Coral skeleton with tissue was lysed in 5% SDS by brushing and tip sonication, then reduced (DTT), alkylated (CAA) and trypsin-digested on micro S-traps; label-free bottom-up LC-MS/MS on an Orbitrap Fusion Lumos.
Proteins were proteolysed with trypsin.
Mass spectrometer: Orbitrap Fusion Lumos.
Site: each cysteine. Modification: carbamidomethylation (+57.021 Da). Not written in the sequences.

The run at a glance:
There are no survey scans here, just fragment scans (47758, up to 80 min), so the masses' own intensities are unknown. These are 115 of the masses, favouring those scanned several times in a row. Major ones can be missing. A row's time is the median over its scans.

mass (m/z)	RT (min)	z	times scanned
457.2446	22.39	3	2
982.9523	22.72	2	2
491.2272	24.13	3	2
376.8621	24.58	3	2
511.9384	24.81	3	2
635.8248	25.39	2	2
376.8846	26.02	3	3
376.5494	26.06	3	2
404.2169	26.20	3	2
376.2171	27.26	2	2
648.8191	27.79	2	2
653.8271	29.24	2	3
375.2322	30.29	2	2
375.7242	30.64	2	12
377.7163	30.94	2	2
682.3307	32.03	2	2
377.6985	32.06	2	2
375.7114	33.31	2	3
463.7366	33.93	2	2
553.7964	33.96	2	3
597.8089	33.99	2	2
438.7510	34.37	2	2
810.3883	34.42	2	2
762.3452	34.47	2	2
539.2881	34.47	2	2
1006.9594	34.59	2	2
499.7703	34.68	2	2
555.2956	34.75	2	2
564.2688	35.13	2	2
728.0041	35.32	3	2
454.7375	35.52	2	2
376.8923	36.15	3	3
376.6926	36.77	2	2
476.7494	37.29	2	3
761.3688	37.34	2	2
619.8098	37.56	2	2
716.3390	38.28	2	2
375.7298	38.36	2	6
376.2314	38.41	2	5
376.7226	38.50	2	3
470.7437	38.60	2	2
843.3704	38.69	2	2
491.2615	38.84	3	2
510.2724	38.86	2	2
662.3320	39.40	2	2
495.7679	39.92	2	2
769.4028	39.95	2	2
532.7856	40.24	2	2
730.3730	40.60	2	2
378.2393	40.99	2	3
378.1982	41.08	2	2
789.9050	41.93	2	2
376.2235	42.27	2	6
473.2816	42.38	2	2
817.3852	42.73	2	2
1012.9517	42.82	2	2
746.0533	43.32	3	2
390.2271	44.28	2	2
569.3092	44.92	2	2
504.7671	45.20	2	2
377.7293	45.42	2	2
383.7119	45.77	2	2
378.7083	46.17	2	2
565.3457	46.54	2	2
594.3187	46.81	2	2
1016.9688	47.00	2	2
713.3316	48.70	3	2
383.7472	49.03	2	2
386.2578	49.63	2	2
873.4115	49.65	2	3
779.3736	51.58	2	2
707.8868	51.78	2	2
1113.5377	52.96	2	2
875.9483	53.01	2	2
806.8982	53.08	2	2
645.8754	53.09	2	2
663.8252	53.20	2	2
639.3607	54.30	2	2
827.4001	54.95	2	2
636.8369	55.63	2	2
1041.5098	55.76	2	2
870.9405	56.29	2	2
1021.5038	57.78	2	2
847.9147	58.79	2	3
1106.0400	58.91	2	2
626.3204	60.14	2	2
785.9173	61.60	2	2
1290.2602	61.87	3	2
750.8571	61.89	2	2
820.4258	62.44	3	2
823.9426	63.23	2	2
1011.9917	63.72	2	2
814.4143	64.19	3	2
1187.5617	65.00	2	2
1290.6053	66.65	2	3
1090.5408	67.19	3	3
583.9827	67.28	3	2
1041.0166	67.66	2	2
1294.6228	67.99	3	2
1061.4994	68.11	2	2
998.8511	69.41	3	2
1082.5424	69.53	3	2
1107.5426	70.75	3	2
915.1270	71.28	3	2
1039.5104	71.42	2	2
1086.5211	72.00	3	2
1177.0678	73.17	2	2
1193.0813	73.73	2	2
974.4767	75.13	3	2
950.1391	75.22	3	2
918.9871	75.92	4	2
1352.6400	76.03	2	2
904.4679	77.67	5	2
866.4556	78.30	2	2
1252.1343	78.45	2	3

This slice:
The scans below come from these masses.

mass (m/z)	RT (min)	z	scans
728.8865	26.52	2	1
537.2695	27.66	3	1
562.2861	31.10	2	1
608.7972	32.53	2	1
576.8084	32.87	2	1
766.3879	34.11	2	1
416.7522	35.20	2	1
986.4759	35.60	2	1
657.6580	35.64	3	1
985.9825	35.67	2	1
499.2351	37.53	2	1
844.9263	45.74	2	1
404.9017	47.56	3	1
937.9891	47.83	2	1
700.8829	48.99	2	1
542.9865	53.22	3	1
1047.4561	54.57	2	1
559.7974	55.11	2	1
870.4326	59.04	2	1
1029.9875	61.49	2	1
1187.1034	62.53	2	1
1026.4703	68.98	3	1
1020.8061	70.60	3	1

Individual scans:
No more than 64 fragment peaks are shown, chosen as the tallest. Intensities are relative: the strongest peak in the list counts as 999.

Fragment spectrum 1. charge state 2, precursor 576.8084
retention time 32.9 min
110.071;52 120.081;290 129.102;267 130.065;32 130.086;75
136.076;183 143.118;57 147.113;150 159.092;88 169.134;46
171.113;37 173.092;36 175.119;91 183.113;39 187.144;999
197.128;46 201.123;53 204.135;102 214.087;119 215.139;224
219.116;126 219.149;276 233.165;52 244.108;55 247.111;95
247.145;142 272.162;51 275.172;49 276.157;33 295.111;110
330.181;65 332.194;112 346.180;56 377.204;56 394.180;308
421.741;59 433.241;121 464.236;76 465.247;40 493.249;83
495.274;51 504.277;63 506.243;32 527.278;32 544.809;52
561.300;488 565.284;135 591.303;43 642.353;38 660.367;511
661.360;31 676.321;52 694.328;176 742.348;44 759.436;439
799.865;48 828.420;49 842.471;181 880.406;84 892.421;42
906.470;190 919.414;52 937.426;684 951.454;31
Peak assignments: y1 at 147.113, y2 at 204.135, y3 at 275.172, y4 at 332.194, y5 at 433.241, y6 at 504.277, y7 at 561.300, y8 at 660.367, y9 at 759.436, y10 at 906.470, y11++ at 527.278, b2 at 247.145, b3 at 394.180, b4 at 493.249, y1-H2O at 129.102, y1-NH3 at 130.086, y8-H2O at 642.353, y10-CH4SO at 842.471, y11-CH4SO++ at 495.274, b3-CH4SO at 330.181, a2 at 219.149, parent-CH4SO++ at 544.809, int AT at 173.092, int M[+15.9949]V-CO at 219.116, int M[+15.9949]V at 247.111, int FM[+15.9949] at 295.111, int M[+15.9949]VV at 346.180, imm F at 120.081
Suggested sequence: VFM[+15.9949]VVGATGAGK (confidence 0.99)

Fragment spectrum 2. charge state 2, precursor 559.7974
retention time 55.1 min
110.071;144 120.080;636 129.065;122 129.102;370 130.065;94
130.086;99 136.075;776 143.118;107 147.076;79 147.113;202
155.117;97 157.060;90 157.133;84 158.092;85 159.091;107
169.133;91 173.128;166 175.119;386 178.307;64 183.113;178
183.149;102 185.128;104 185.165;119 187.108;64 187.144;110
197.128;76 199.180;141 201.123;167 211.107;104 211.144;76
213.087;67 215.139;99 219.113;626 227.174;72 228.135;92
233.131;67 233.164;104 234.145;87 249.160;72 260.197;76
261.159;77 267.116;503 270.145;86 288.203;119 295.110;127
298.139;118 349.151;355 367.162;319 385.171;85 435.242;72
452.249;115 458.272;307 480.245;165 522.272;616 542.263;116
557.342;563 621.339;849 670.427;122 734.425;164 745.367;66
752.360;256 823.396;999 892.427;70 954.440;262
Peak assignments: y1 at 175.119, y2 at 288.203, y3 at 435.242, y4 at 522.272, y5 at 621.339, y6 at 734.425, b2 at 211.107, b3 at 298.139, b4 at 385.171, y1-NH3 at 158.092, y4-CH4SO at 458.272, y5-CH4SO at 557.342, y6-CH4SO at 670.427, b4-H2O at 367.162, b5-H2O at 480.245, a2 at 183.113, a3 at 270.145
Suggested sequence: [-17.0265]-QVSSIVSM[+15.9949]LR (confidence 0.99)

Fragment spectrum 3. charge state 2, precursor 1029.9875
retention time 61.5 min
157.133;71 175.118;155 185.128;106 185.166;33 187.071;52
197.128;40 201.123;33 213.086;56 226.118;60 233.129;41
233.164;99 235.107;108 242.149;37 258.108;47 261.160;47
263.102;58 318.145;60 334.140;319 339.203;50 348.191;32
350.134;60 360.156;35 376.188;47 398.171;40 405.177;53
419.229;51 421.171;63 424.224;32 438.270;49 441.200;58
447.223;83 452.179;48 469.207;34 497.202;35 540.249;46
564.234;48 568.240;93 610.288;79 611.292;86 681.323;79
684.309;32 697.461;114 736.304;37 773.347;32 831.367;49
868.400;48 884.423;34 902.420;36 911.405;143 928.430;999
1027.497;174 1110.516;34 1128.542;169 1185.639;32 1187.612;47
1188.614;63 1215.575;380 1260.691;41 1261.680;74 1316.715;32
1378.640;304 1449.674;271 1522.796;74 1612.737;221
Peak assignments: y1 at 175.118, y4 at 611.292, y7 at 928.430, y8 at 1027.497, y9 at 1128.542, y10 at 1215.575, y11 at 1378.640, y12 at 1449.674, y13 at 1612.737, b2 at 187.071, b3 at 334.140, b4 at 447.223, b5 at 610.288, b6 at 681.323, y7-NH3 at 911.405, a4 at 419.229, int VP at 197.128, int TV at 201.123, int FL-CO at 233.164, int YA at 235.107, int FL at 261.160, int DF at 263.102, int PGY at 318.145, int LYA at 348.191, int DFL at 376.188, int YAY at 398.171, int FLY at 424.224, int PGYYS at 568.240
Suggested sequence: ADFLYAYSTVPGYYSWR (confidence 0.99)

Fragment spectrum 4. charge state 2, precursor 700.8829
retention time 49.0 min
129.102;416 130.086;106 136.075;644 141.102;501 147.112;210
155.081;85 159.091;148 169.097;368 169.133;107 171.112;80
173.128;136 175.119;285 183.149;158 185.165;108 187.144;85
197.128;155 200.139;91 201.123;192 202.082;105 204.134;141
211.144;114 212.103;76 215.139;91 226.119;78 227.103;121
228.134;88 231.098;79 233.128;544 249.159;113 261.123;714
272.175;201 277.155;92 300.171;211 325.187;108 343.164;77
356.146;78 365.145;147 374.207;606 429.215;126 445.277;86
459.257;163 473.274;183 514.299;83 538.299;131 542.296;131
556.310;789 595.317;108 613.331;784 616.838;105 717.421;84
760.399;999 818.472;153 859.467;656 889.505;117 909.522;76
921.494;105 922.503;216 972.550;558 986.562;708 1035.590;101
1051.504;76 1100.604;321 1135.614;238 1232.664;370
Peak assignments: y1 at 147.112, y2 at 204.134, y5 at 459.257, y6 at 556.310, y7 at 613.331, y8 at 760.399, y9 at 859.467, y10 at 972.550, y11 at 1135.614, y12 at 1232.664, y12++ at 616.838, b2 at 169.097, b4 at 429.215, b5 at 542.296, y1-H2O at 129.102, y1-NH3 at 130.086, y6-H2O at 538.299, y7-H2O at 595.317, a2 at 141.102, a5 at 514.299, int GP at 155.081, int PY-CO at 233.128, int YL-CO at 249.159, int PY at 261.123, int YL at 277.155, int PYL at 374.207, int PYLV at 473.274, imm Y at 136.075
Suggested sequence: PAPYLVFGPPGTGK (confidence 0.99)

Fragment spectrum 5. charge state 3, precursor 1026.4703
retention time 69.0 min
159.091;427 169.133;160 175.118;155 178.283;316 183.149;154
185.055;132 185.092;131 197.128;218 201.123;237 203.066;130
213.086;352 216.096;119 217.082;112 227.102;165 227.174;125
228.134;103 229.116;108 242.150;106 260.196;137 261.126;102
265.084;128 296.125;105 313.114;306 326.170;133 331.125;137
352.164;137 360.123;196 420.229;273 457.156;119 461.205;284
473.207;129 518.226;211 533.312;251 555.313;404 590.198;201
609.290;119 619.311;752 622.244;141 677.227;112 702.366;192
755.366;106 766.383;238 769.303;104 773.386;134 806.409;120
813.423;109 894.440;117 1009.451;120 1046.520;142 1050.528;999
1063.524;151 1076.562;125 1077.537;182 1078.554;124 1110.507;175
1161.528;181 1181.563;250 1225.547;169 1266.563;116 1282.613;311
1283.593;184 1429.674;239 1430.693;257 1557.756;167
Peak assignments: y2 at 260.196, y5 at 619.311, y6 at 766.383, y7 at 894.440, y8 at 1009.451, y9 at 1110.507, y10 at 1225.547, b3 at 352.164, b13 at 1283.593, y5-CH4SO at 555.313, y9-CH4SO at 1046.520, b13-NH3 at 1266.563, int PDL at 326.170, int PM[+15.9949]D at 360.123, int PM[+15.9949]DI at 473.207, imm W at 159.091
Suggested sequence: FGFLGSIDSNTGSPDLGWDTDQFPM[+15.9949]DIK at M+1 (confidence 0.85)

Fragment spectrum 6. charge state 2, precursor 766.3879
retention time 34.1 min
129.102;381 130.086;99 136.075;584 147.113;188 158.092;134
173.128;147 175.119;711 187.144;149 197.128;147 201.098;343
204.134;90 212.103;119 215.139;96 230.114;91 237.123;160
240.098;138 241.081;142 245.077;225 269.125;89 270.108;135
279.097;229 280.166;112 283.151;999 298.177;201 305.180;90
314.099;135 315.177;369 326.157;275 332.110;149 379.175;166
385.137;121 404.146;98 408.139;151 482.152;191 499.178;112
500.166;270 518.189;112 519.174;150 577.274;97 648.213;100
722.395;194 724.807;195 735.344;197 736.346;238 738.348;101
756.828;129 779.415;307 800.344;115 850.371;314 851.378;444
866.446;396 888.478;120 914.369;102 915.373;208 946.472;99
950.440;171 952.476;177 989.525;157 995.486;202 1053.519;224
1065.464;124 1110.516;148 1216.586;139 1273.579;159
Peak assignments: y1 at 147.113, y2 at 204.134, y3 at 305.180, y7 at 738.348, y9 at 952.476, y10 at 1053.519, y11 at 1216.586, b2 at 215.139, y1-H2O at 129.102, y1-NH3 at 130.086, y9-CH4SO at 888.478, y10-CH4SO at 989.525, b2-H2O at 197.128, b3-H2O at 298.177, a2 at 187.144, imm Y at 136.075
Suggested sequence: LTTYTTLM[+15.9949]QASTGK (confidence 0.99)

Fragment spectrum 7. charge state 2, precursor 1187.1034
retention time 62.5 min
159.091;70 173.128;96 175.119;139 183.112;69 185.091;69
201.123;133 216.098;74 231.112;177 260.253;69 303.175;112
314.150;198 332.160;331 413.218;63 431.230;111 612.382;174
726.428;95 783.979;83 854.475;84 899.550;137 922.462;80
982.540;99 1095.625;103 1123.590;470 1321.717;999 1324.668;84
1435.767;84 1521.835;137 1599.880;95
Peak assignments: y1 at 175.119, y2 at 303.175, y5 at 612.382, y6 at 726.428, y7 at 854.475, y8 at 982.540, y9 at 1095.625, y11 at 1321.717, y13 at 1521.835, b2 at 201.123, b2-H2O at 183.112, a2 at 173.128
Suggested sequence: LSVEEFM[+15.9949]SLPELQQNPLVQR (confidence 0.99)

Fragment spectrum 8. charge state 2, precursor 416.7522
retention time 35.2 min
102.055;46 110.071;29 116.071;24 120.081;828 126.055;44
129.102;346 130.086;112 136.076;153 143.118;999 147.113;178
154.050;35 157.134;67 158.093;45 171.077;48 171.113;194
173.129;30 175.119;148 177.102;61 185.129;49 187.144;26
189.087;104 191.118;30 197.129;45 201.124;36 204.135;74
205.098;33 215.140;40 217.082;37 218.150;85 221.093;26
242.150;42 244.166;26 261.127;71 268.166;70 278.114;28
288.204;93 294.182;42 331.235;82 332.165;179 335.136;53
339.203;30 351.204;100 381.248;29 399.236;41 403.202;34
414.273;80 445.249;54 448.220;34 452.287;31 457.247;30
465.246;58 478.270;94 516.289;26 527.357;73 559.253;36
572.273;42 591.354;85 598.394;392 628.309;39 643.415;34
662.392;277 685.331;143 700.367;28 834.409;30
Peak assignments: y1 at 147.113, y2 at 218.150, y3 at 331.235, y4 at 478.270, y5 at 591.354, y6 at 662.392, b2 at 171.113, b3 at 242.150, y1-H2O at 129.102, y1-NH3 at 130.086, y2-NH3 at 201.124, y4-CH4SO at 414.273, y5-CH4SO at 527.357, y6-CH4SO at 598.394, a2 at 143.118, int ALM[+15.9949] at 332.165, int IALM[+15.9949] at 445.249
Suggested sequence: GIALM[+15.9949]LAK (confidence 0.95)

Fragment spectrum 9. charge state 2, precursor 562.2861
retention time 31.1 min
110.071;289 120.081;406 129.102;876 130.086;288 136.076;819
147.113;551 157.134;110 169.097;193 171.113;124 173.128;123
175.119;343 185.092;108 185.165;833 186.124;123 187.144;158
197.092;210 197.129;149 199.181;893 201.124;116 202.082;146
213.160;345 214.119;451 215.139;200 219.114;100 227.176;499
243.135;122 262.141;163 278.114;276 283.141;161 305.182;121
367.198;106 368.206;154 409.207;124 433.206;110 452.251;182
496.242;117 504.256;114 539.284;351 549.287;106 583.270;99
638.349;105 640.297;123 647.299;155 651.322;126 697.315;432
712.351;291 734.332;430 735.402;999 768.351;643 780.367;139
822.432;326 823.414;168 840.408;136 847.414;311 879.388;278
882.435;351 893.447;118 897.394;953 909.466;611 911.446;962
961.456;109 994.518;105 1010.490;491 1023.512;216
Peak assignments: y1 at 147.113, y2 at 262.141, y3 at 409.207, y4 at 496.242, y5 at 583.270, y6 at 640.297, y7 at 697.315, y8 at 768.351, y9 at 897.394, y10 at 1010.490, b2 at 227.176, y1-H2O at 129.102, y1-NH3 at 130.086, y9-H2O at 879.388, a2 at 199.181, int GGS at 202.082, imm F at 120.081
Suggested sequence: ILEAGGSSFDK (confidence 0.99)

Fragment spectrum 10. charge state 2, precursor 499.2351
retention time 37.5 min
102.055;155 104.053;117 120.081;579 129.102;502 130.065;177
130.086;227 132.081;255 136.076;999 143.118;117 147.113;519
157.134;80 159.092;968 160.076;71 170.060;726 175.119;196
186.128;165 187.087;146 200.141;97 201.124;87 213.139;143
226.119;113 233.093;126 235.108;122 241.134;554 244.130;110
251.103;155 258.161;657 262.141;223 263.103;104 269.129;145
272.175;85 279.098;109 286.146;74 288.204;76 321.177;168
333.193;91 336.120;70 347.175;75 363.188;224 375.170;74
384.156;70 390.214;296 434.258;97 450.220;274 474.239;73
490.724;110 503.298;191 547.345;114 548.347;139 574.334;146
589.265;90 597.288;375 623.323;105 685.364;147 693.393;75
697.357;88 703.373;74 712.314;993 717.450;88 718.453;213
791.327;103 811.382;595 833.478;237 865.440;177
Peak assignments: y1 at 147.113, y2 at 262.141, y3 at 363.188, y4 at 450.220, y5 at 597.288, y6 at 712.314, y7 at 811.382, y1-H2O at 129.102, y1-NH3 at 130.086, y2-H2O at 244.130, a2 at 258.161, parent-NH3++ at 490.724, int FS at 235.108, int DF at 263.103, imm F at 120.081, imm W at 159.092
Suggested sequence: WVDFSTDK (confidence 0.99)

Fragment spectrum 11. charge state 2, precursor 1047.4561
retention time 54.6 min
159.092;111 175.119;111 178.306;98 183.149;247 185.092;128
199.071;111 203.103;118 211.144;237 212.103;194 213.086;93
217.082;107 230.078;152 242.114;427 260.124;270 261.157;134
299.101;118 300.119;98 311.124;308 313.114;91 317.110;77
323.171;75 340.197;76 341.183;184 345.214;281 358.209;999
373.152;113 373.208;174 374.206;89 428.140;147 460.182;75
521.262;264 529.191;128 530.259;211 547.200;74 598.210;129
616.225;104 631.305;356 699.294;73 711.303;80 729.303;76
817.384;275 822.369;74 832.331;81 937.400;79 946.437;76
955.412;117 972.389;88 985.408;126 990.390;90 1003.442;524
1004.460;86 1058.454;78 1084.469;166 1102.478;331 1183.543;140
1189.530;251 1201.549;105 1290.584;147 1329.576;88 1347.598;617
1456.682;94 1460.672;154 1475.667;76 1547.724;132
Peak assignments: y2 at 261.157, y3 at 358.209, y5 at 530.259, y6 at 631.305, y7 at 817.384, y8 at 946.437, y9 at 1003.442, y10 at 1189.530, y11 at 1290.584, y12 at 1347.598, y13 at 1460.672, y14 at 1547.724, b3 at 230.078, b4 at 317.110, b6 at 547.200, y3-H2O at 340.197, y3-NH3 at 341.183, y12-H2O at 1329.576, b4-H2O at 299.101, b5-H2O at 428.140, b6-H2O at 529.191, b7-H2O at 616.225, b8-H2O at 729.303, int DP-CO at 185.092, int SE-H2O at 199.071, int PN at 212.103, int DP at 213.086, int SE at 217.082, int WGE at 373.152, int WTGD at 460.182, imm W at 159.092
Suggested sequence: DGGSETSLGTWGEWTGDPNK (confidence 0.99)

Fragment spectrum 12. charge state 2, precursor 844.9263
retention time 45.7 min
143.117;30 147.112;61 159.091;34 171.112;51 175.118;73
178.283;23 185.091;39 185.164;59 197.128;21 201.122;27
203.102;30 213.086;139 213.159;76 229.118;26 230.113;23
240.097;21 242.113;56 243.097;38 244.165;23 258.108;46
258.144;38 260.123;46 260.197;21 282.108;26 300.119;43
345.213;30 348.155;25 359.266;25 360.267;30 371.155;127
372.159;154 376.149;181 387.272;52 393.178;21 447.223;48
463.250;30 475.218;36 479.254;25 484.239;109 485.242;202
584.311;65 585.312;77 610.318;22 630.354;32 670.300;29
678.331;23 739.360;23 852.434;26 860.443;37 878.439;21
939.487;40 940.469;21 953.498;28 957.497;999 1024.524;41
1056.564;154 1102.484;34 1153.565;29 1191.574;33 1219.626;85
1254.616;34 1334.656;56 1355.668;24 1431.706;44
Peak assignments: y1 at 175.118, y3 at 387.272, y5 at 630.354, y7 at 860.443, y8 at 957.497, y8++ at 479.254, y9 at 1056.564, y10 at 1219.626, y10++ at 610.318, y11 at 1334.656, y12 at 1431.706, b2 at 171.112, b3 at 258.144, y8-H2O at 939.487, y8-NH3 at 940.469, a2 at 143.117, int SP at 185.091, int VL-CO at 185.164, int VP at 197.128, int PD at 213.086, int VL at 213.159, int EQ-CO at 230.113, int EQ-H2O at 240.097, int GSP at 242.113, int EQ at 258.108, int SPD-H2O at 282.108, int SPD at 300.119, int PDY at 376.149, int PDYV at 475.218, int PTEQDV at 670.300
Suggested sequence: LGSPDYVPTEQDVLR (confidence 0.99)

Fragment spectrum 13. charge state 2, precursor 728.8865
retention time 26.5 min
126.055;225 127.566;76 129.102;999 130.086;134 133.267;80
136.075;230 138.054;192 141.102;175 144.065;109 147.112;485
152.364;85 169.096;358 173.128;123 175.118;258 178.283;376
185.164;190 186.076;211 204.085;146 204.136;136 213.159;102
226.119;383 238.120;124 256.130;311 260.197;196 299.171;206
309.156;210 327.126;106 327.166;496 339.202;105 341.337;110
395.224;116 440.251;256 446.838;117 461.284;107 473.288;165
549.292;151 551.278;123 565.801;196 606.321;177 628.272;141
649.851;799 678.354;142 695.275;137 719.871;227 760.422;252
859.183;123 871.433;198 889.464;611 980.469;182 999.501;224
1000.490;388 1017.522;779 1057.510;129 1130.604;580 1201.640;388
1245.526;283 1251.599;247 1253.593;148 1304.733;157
Peak assignments: y1 at 147.112, y2 at 260.197, y6 at 760.422, y7 at 889.464, y8 at 1017.522, y9 at 1130.604, y9++ at 565.801, y10 at 1201.640, y11++ at 649.851, y12++ at 678.354, b3 at 256.130, b4 at 327.166, b5 at 440.251, y1-H2O at 129.102, y1-NH3 at 130.086, y8-H2O at 999.501, y8-NH3 at 1000.490, b3-H2O at 238.120, b4-H2O at 309.156, b6-NH3 at 551.278, a4 at 299.171, parent-H2O++ at 719.871, int PA-CO at 141.102, int PA at 169.096, int GPA at 226.119, int GPAL at 339.202
Suggested sequence: TGPALQEEENKIK (confidence 0.99)

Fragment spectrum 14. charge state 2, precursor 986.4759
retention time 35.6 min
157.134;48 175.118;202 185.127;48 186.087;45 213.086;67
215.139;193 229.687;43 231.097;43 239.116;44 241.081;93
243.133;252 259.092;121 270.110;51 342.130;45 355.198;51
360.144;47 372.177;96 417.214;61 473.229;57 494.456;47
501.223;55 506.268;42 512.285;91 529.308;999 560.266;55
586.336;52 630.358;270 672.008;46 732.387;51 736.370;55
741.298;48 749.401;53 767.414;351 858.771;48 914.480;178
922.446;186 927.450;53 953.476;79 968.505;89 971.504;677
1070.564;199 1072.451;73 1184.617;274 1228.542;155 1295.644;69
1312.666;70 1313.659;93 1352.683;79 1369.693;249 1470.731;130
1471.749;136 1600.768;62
Peak assignments: y1 at 175.118, y5 at 529.308, y6 at 630.358, y7 at 767.414, y8 at 914.480, y9 at 971.504, y10 at 1070.564, y11 at 1184.617, y12 at 1313.659, y14 at 1471.749, y14++ at 736.370, y15 at 1600.768, b2 at 243.133, b3 at 372.177, b4 at 501.223, y5-NH3 at 512.285, y7-H2O at 749.401, y12-H2O at 1295.644, y13-H2O at 1352.683, a2 at 215.139, int ET-H2O at 213.086, int ET at 231.097, int EE-H2O at 241.081, int EE at 259.092, int PGSL at 355.198
Suggested sequence: LEEETGQ[+0.9840]NVGFHTPGSLR (confidence 0.25) / LEEETGQNVGFHTPGSLR at M+1 (confidence 0.20)
The 1 Da shift has two readings: isotope or deamidation.

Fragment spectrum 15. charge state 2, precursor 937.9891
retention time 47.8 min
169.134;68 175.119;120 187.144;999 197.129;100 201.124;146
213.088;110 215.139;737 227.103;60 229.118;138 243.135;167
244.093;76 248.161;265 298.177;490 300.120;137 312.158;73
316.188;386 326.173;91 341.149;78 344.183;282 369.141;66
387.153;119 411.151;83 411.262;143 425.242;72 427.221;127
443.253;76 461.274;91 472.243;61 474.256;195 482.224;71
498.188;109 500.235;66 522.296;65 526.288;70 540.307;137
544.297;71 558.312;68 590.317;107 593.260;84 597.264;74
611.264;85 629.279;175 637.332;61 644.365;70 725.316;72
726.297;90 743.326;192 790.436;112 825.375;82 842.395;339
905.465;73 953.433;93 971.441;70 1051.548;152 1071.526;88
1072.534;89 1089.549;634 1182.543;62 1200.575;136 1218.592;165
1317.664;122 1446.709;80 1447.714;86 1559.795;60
Peak assignments: y2 at 248.161, y4 at 461.274, y5 at 590.317, y7 at 790.436, y8 at 905.465, y10 at 1089.549, y11 at 1218.592, y12 at 1317.664, y13 at 1446.709, y14 at 1559.795, b2 at 215.139, b3 at 316.188, b5 at 558.312, y10-H2O at 1071.526, y10-NH3 at 1072.534, y11-H2O at 1200.575, b2-H2O at 197.129, b3-H2O at 298.177, b4-H2O at 411.262, b5-H2O at 540.307, a2 at 187.144, int SI at 201.124, int EP at 227.103, int EV at 229.118, int LE at 243.135, int EN at 244.093, int PSD at 300.120, int VEP at 326.173, int TLE at 344.183, int PSDS at 387.153, int TLEV at 443.253, int PSDSI at 500.235, int PSDSIE at 629.279, y13 iso1 at 1447.714
Suggested sequence: TITLEVEPSDSIENVKT (confidence 0.99)

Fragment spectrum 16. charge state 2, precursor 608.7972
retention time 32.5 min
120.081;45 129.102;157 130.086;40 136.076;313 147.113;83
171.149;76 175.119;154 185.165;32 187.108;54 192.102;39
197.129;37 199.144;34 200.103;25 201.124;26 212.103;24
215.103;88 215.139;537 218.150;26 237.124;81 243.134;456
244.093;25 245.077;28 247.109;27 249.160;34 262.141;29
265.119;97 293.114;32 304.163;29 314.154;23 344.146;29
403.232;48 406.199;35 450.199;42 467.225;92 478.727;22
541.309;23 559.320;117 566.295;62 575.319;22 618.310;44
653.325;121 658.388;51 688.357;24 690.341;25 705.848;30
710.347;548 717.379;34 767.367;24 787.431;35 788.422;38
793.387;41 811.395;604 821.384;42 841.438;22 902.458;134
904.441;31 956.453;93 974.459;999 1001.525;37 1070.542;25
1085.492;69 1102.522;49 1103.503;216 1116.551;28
Peak assignments: y1 at 175.119, y2 at 304.163, y3 at 467.225, y4 at 566.295, y5 at 653.325, y6 at 710.347, y7 at 811.395, y8 at 974.459, y9 at 1103.503, b2 at 243.134, b3 at 406.199, y3-NH3 at 450.199, y7-H2O at 793.387, y8-H2O at 956.453, y8-H2O++ at 478.727, y9-H2O at 1085.492, a2 at 215.139, int SV at 187.108, int YT-CO at 237.124, int YT-H2O at 247.109, int YT at 265.119, int EY at 293.114, imm Y at 136.076
Suggested sequence: LEYTGSVYER (confidence 0.99)

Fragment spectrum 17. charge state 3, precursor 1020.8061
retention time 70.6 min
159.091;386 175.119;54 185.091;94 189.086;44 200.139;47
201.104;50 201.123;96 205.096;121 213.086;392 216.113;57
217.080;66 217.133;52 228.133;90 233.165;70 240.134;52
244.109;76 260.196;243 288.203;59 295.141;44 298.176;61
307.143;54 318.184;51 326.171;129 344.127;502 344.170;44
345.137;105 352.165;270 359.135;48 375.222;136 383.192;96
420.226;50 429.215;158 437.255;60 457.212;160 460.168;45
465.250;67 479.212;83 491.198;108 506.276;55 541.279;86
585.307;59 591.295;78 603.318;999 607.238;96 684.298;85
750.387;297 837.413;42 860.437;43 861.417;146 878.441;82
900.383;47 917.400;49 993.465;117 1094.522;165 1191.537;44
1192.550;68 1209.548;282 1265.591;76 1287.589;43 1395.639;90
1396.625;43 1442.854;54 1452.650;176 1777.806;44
Peak assignments: y2 at 260.196, y3 at 375.222, y5 at 603.318, y6 at 750.387, y7 at 878.441, y8 at 993.465, y9 at 1094.522, y10 at 1209.548, y11 at 1395.639, y12 at 1452.650, y15 at 1777.806, b2 at 205.096, b3 at 352.165, b4 at 465.250, b8 at 837.413, y5-H2O at 585.307, y7-H2O at 860.437, y7-NH3 at 861.417, y10-H2O at 1191.537, b6-H2O at 591.295, b13-H2O at 1265.591, a4 at 437.255, int SP at 185.091, int DT-CO at 189.086, int SI at 201.123, int PD at 213.086, int GW-CO at 216.113, int DT at 217.080, int GW at 244.109, int GFL at 318.184, int PDL at 326.171, int PMD at 344.127, int GWD at 359.135, int PDLG at 383.192, int PMDI at 457.212, int DTDQ at 460.168, int FPMD at 491.198, int PDLGWD at 684.298, imm W at 159.091
Suggested sequence: FGFLGSIDSNTGSPDLGWDTDQFPMDIK (confidence 0.99)

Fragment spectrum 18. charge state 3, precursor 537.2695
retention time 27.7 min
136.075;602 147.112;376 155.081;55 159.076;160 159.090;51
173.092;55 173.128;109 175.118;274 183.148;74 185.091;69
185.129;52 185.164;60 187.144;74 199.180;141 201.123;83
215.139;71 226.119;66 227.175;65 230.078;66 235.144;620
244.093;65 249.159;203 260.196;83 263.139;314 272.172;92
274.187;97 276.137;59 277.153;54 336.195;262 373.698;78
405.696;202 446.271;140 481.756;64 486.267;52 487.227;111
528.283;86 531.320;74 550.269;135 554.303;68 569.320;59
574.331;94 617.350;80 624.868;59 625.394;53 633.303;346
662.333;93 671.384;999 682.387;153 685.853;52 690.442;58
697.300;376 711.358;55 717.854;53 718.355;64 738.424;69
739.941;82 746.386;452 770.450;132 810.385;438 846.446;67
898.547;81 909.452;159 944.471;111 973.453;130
Peak assignments: y1 at 175.118, y4 at 446.271, y5 at 574.331, y6 at 671.384, y6++ at 336.195, y7 at 770.450, y8 at 898.547, y11++ at 662.333, b2 at 159.076, b13++ at 718.355, y12-NH3++ at 717.854, imm Y at 136.075
Suggested sequence: SAQDYM[+15.9949]KVPQGTIR (confidence 0.90)

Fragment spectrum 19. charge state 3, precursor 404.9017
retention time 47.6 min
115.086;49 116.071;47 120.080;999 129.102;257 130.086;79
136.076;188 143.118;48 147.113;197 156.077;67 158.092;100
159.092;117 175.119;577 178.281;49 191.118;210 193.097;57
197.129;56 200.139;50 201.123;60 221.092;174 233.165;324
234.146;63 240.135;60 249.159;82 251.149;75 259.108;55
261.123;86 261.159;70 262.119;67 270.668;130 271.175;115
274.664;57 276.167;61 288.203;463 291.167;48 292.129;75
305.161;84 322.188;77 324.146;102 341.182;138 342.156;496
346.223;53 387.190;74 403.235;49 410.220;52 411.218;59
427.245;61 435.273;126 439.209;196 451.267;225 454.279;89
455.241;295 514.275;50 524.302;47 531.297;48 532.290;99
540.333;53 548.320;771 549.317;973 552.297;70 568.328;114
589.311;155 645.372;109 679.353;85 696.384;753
Peak assignments: y1 at 175.119, y2 at 288.203, y3 at 451.267, y4 at 548.320, y4++ at 274.664, y5 at 645.372, b3 at 342.156, b4 at 455.241, b5 at 568.328, y1-NH3 at 158.092, y2-NH3 at 271.175, y4-NH3 at 531.297, b3-H2O at 324.146, a4 at 427.245, a5 at 540.333, int HL at 251.149, int PY at 261.123, imm F at 120.080, imm Y at 136.076
Suggested sequence: GFHLLPPYLR (confidence 0.99)

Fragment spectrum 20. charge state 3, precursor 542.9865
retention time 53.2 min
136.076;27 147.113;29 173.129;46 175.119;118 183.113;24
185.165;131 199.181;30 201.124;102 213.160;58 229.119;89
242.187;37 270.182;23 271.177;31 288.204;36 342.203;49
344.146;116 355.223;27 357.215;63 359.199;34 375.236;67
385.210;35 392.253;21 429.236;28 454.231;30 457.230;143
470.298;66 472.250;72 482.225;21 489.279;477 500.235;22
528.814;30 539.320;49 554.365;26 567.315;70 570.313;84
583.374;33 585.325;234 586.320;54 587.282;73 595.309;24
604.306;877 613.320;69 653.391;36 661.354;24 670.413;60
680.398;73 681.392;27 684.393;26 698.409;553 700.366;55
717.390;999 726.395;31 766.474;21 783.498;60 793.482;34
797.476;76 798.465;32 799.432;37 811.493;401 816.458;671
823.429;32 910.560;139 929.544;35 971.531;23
Peak assignments: y1 at 175.119, y2 at 288.204, y3 at 375.236, y4 at 489.279, y5 at 604.306, y6 at 717.390, y6++ at 359.199, y7 at 816.458, y8 at 929.544, b2 at 242.187, b3 at 357.215, b4 at 470.298, b5 at 585.325, b6 at 698.409, b7 at 811.493, b8 at 910.560, y2-NH3 at 271.177, y4-NH3 at 472.250, y5-NH3 at 587.282, y6-NH3 at 700.366, y7-NH3 at 799.432, b5-H2O at 567.315, b6-H2O at 680.398, b7-H2O at 793.482, a6 at 670.413, a7 at 783.498, int SL-CO at 173.129, int SL-H2O at 183.113, int IV-CO at 185.165, int SL at 201.124, int IV at 213.160, int DL at 229.119, int LDL at 342.203, int DLD at 344.146, int DLDL at 457.230
Suggested sequence: LKDLDLIVLDNSLR (confidence 0.99)

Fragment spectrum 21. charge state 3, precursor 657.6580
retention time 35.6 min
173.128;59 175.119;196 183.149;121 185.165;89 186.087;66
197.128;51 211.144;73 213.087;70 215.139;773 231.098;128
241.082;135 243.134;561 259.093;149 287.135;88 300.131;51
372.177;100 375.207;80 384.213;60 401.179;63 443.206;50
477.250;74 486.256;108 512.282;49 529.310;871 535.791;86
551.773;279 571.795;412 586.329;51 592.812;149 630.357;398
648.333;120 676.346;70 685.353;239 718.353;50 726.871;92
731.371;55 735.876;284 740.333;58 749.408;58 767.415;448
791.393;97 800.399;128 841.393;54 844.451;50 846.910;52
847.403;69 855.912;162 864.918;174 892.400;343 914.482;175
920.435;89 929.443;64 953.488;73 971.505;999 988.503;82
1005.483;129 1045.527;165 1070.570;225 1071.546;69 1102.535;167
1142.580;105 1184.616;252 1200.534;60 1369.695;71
Peak assignments: y1 at 175.119, y5 at 529.310, y6 at 630.357, y7 at 767.415, y7++ at 384.213, y8 at 914.482, y9 at 971.505, y9++ at 486.256, y10 at 1070.570, y10++ at 535.791, y11 at 1184.616, y11++ at 592.812, y13 at 1369.695, y13++ at 685.353, y14++ at 735.876, y15++ at 800.399, y16++ at 864.918, y17++ at 929.443, b2 at 243.134, b3 at 372.177, y5-NH3 at 512.282, y7-H2O at 749.408, y7-H2O++ at 375.207, y9-H2O at 953.488, y9-H2O++ at 477.250, y12-NH3++ at 648.333, y13-H2O++ at 676.346, y14-H2O++ at 726.871, y15-H2O++ at 791.393, y16-H2O++ at 855.912, y17-H2O++ at 920.435, a2 at 215.139, int GQ at 186.087, int ET-H2O at 213.087, int ET at 231.098, int EE-H2O at 241.082, int EE at 259.093, int TGQ at 287.135, int GQN at 300.131, int TGQN at 401.179, int GFHT at 443.206
Suggested sequence: LEEETGQNVGFHTPGSLR (confidence 0.99)

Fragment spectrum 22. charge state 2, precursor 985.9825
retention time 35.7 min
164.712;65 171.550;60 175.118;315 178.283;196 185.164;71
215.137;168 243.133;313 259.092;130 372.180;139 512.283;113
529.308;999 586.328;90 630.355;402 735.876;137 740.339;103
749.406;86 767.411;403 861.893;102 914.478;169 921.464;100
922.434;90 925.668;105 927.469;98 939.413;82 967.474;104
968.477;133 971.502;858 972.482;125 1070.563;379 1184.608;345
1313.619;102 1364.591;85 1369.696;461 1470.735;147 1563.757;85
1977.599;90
Same neutral mass as scan 21, at another charge and at about the same time. Recurring here: that scan's y6, y7, y8, y9, y10, y11, y13 and y14++.
Peak assignments: y1 at 175.118, y5 at 529.308, y6 at 630.355, y7 at 767.411, y8 at 914.478, y9 at 971.502, y10 at 1070.563, y11 at 1184.608, y13 at 1369.696, y14 at 1470.735, y14++ at 735.876, b2 at 243.133, b3 at 372.180, y5-NH3 at 512.283, y7-H2O at 749.406, a2 at 215.137, int EE at 259.092
Suggested sequence: LEEETGQNVGFHTPGSLR (confidence 0.99)

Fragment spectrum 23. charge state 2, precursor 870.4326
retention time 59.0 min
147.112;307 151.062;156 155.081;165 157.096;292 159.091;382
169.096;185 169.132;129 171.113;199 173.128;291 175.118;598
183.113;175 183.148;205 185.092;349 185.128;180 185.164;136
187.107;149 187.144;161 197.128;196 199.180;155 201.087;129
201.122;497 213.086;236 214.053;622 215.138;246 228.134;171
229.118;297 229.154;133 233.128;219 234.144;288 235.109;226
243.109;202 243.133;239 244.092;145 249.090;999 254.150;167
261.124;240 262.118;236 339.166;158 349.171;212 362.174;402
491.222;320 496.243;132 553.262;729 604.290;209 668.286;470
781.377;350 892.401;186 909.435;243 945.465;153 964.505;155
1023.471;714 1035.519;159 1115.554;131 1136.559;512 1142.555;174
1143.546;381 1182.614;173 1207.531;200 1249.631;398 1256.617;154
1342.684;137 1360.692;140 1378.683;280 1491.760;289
Peak assignments: y1 at 147.112, y2 at 234.144, y3 at 349.171, y4 at 496.243, y5 at 553.262, y6 at 668.286, y7 at 781.377, y8 at 909.435, y9 at 1023.471, y10 at 1136.559, y11 at 1249.631, y12 at 1378.683, y13 at 1491.760, b2 at 249.090, b3 at 362.174, b4 at 491.222, y8-NH3 at 892.401, b2-CH4SO at 185.092, int LD-CO at 201.122, int LE-CO at 215.138, int LN at 228.134, int LD at 229.118, int NQ at 243.109, int LE at 243.133, int M[+15.9949]L at 261.124
Suggested sequence: TM[+15.9949]LELLNQLDGFDSK (confidence 0.99)

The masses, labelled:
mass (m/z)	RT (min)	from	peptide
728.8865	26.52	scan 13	TGPALQEEENKIK
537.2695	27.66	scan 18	SAQDYM[+15.9949]KVPQGTIR
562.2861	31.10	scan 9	ILEAGGSSFDK
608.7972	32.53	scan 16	LEYTGSVYER
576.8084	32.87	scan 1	VFM[+15.9949]VVGATGAGK
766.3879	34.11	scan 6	LTTYTTLM[+15.9949]QASTGK
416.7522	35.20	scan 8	GIALM[+15.9949]LAK
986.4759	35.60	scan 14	LEEETGQ[+0.9840]NVGFHTPGSLR (only a guess)
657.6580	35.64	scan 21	LEEETGQNVGFHTPGSLR
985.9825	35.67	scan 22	LEEETGQNVGFHTPGSLR
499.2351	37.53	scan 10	WVDFSTDK
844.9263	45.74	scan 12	LGSPDYVPTEQDVLR
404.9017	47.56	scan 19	GFHLLPPYLR
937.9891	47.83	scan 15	TITLEVEPSDSIENVKT
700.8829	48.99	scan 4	PAPYLVFGPPGTGK
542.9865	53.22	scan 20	LKDLDLIVLDNSLR
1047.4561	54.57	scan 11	DGGSETSLGTWGEWTGDPNK
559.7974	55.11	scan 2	[-17.0265]-QVSSIVSM[+15.9949]LR
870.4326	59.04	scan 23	TM[+15.9949]LELLNQLDGFDSK
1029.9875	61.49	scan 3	ADFLYAYSTVPGYYSWR
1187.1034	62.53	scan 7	LSVEEFM[+15.9949]SLPELQQNPLVQR
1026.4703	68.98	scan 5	FGFLGSIDSNTGSPDLGWDTDQFPM[+15.9949]DIK at M+1
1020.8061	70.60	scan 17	FGFLGSIDSNTGSPDLGWDTDQFPMDIK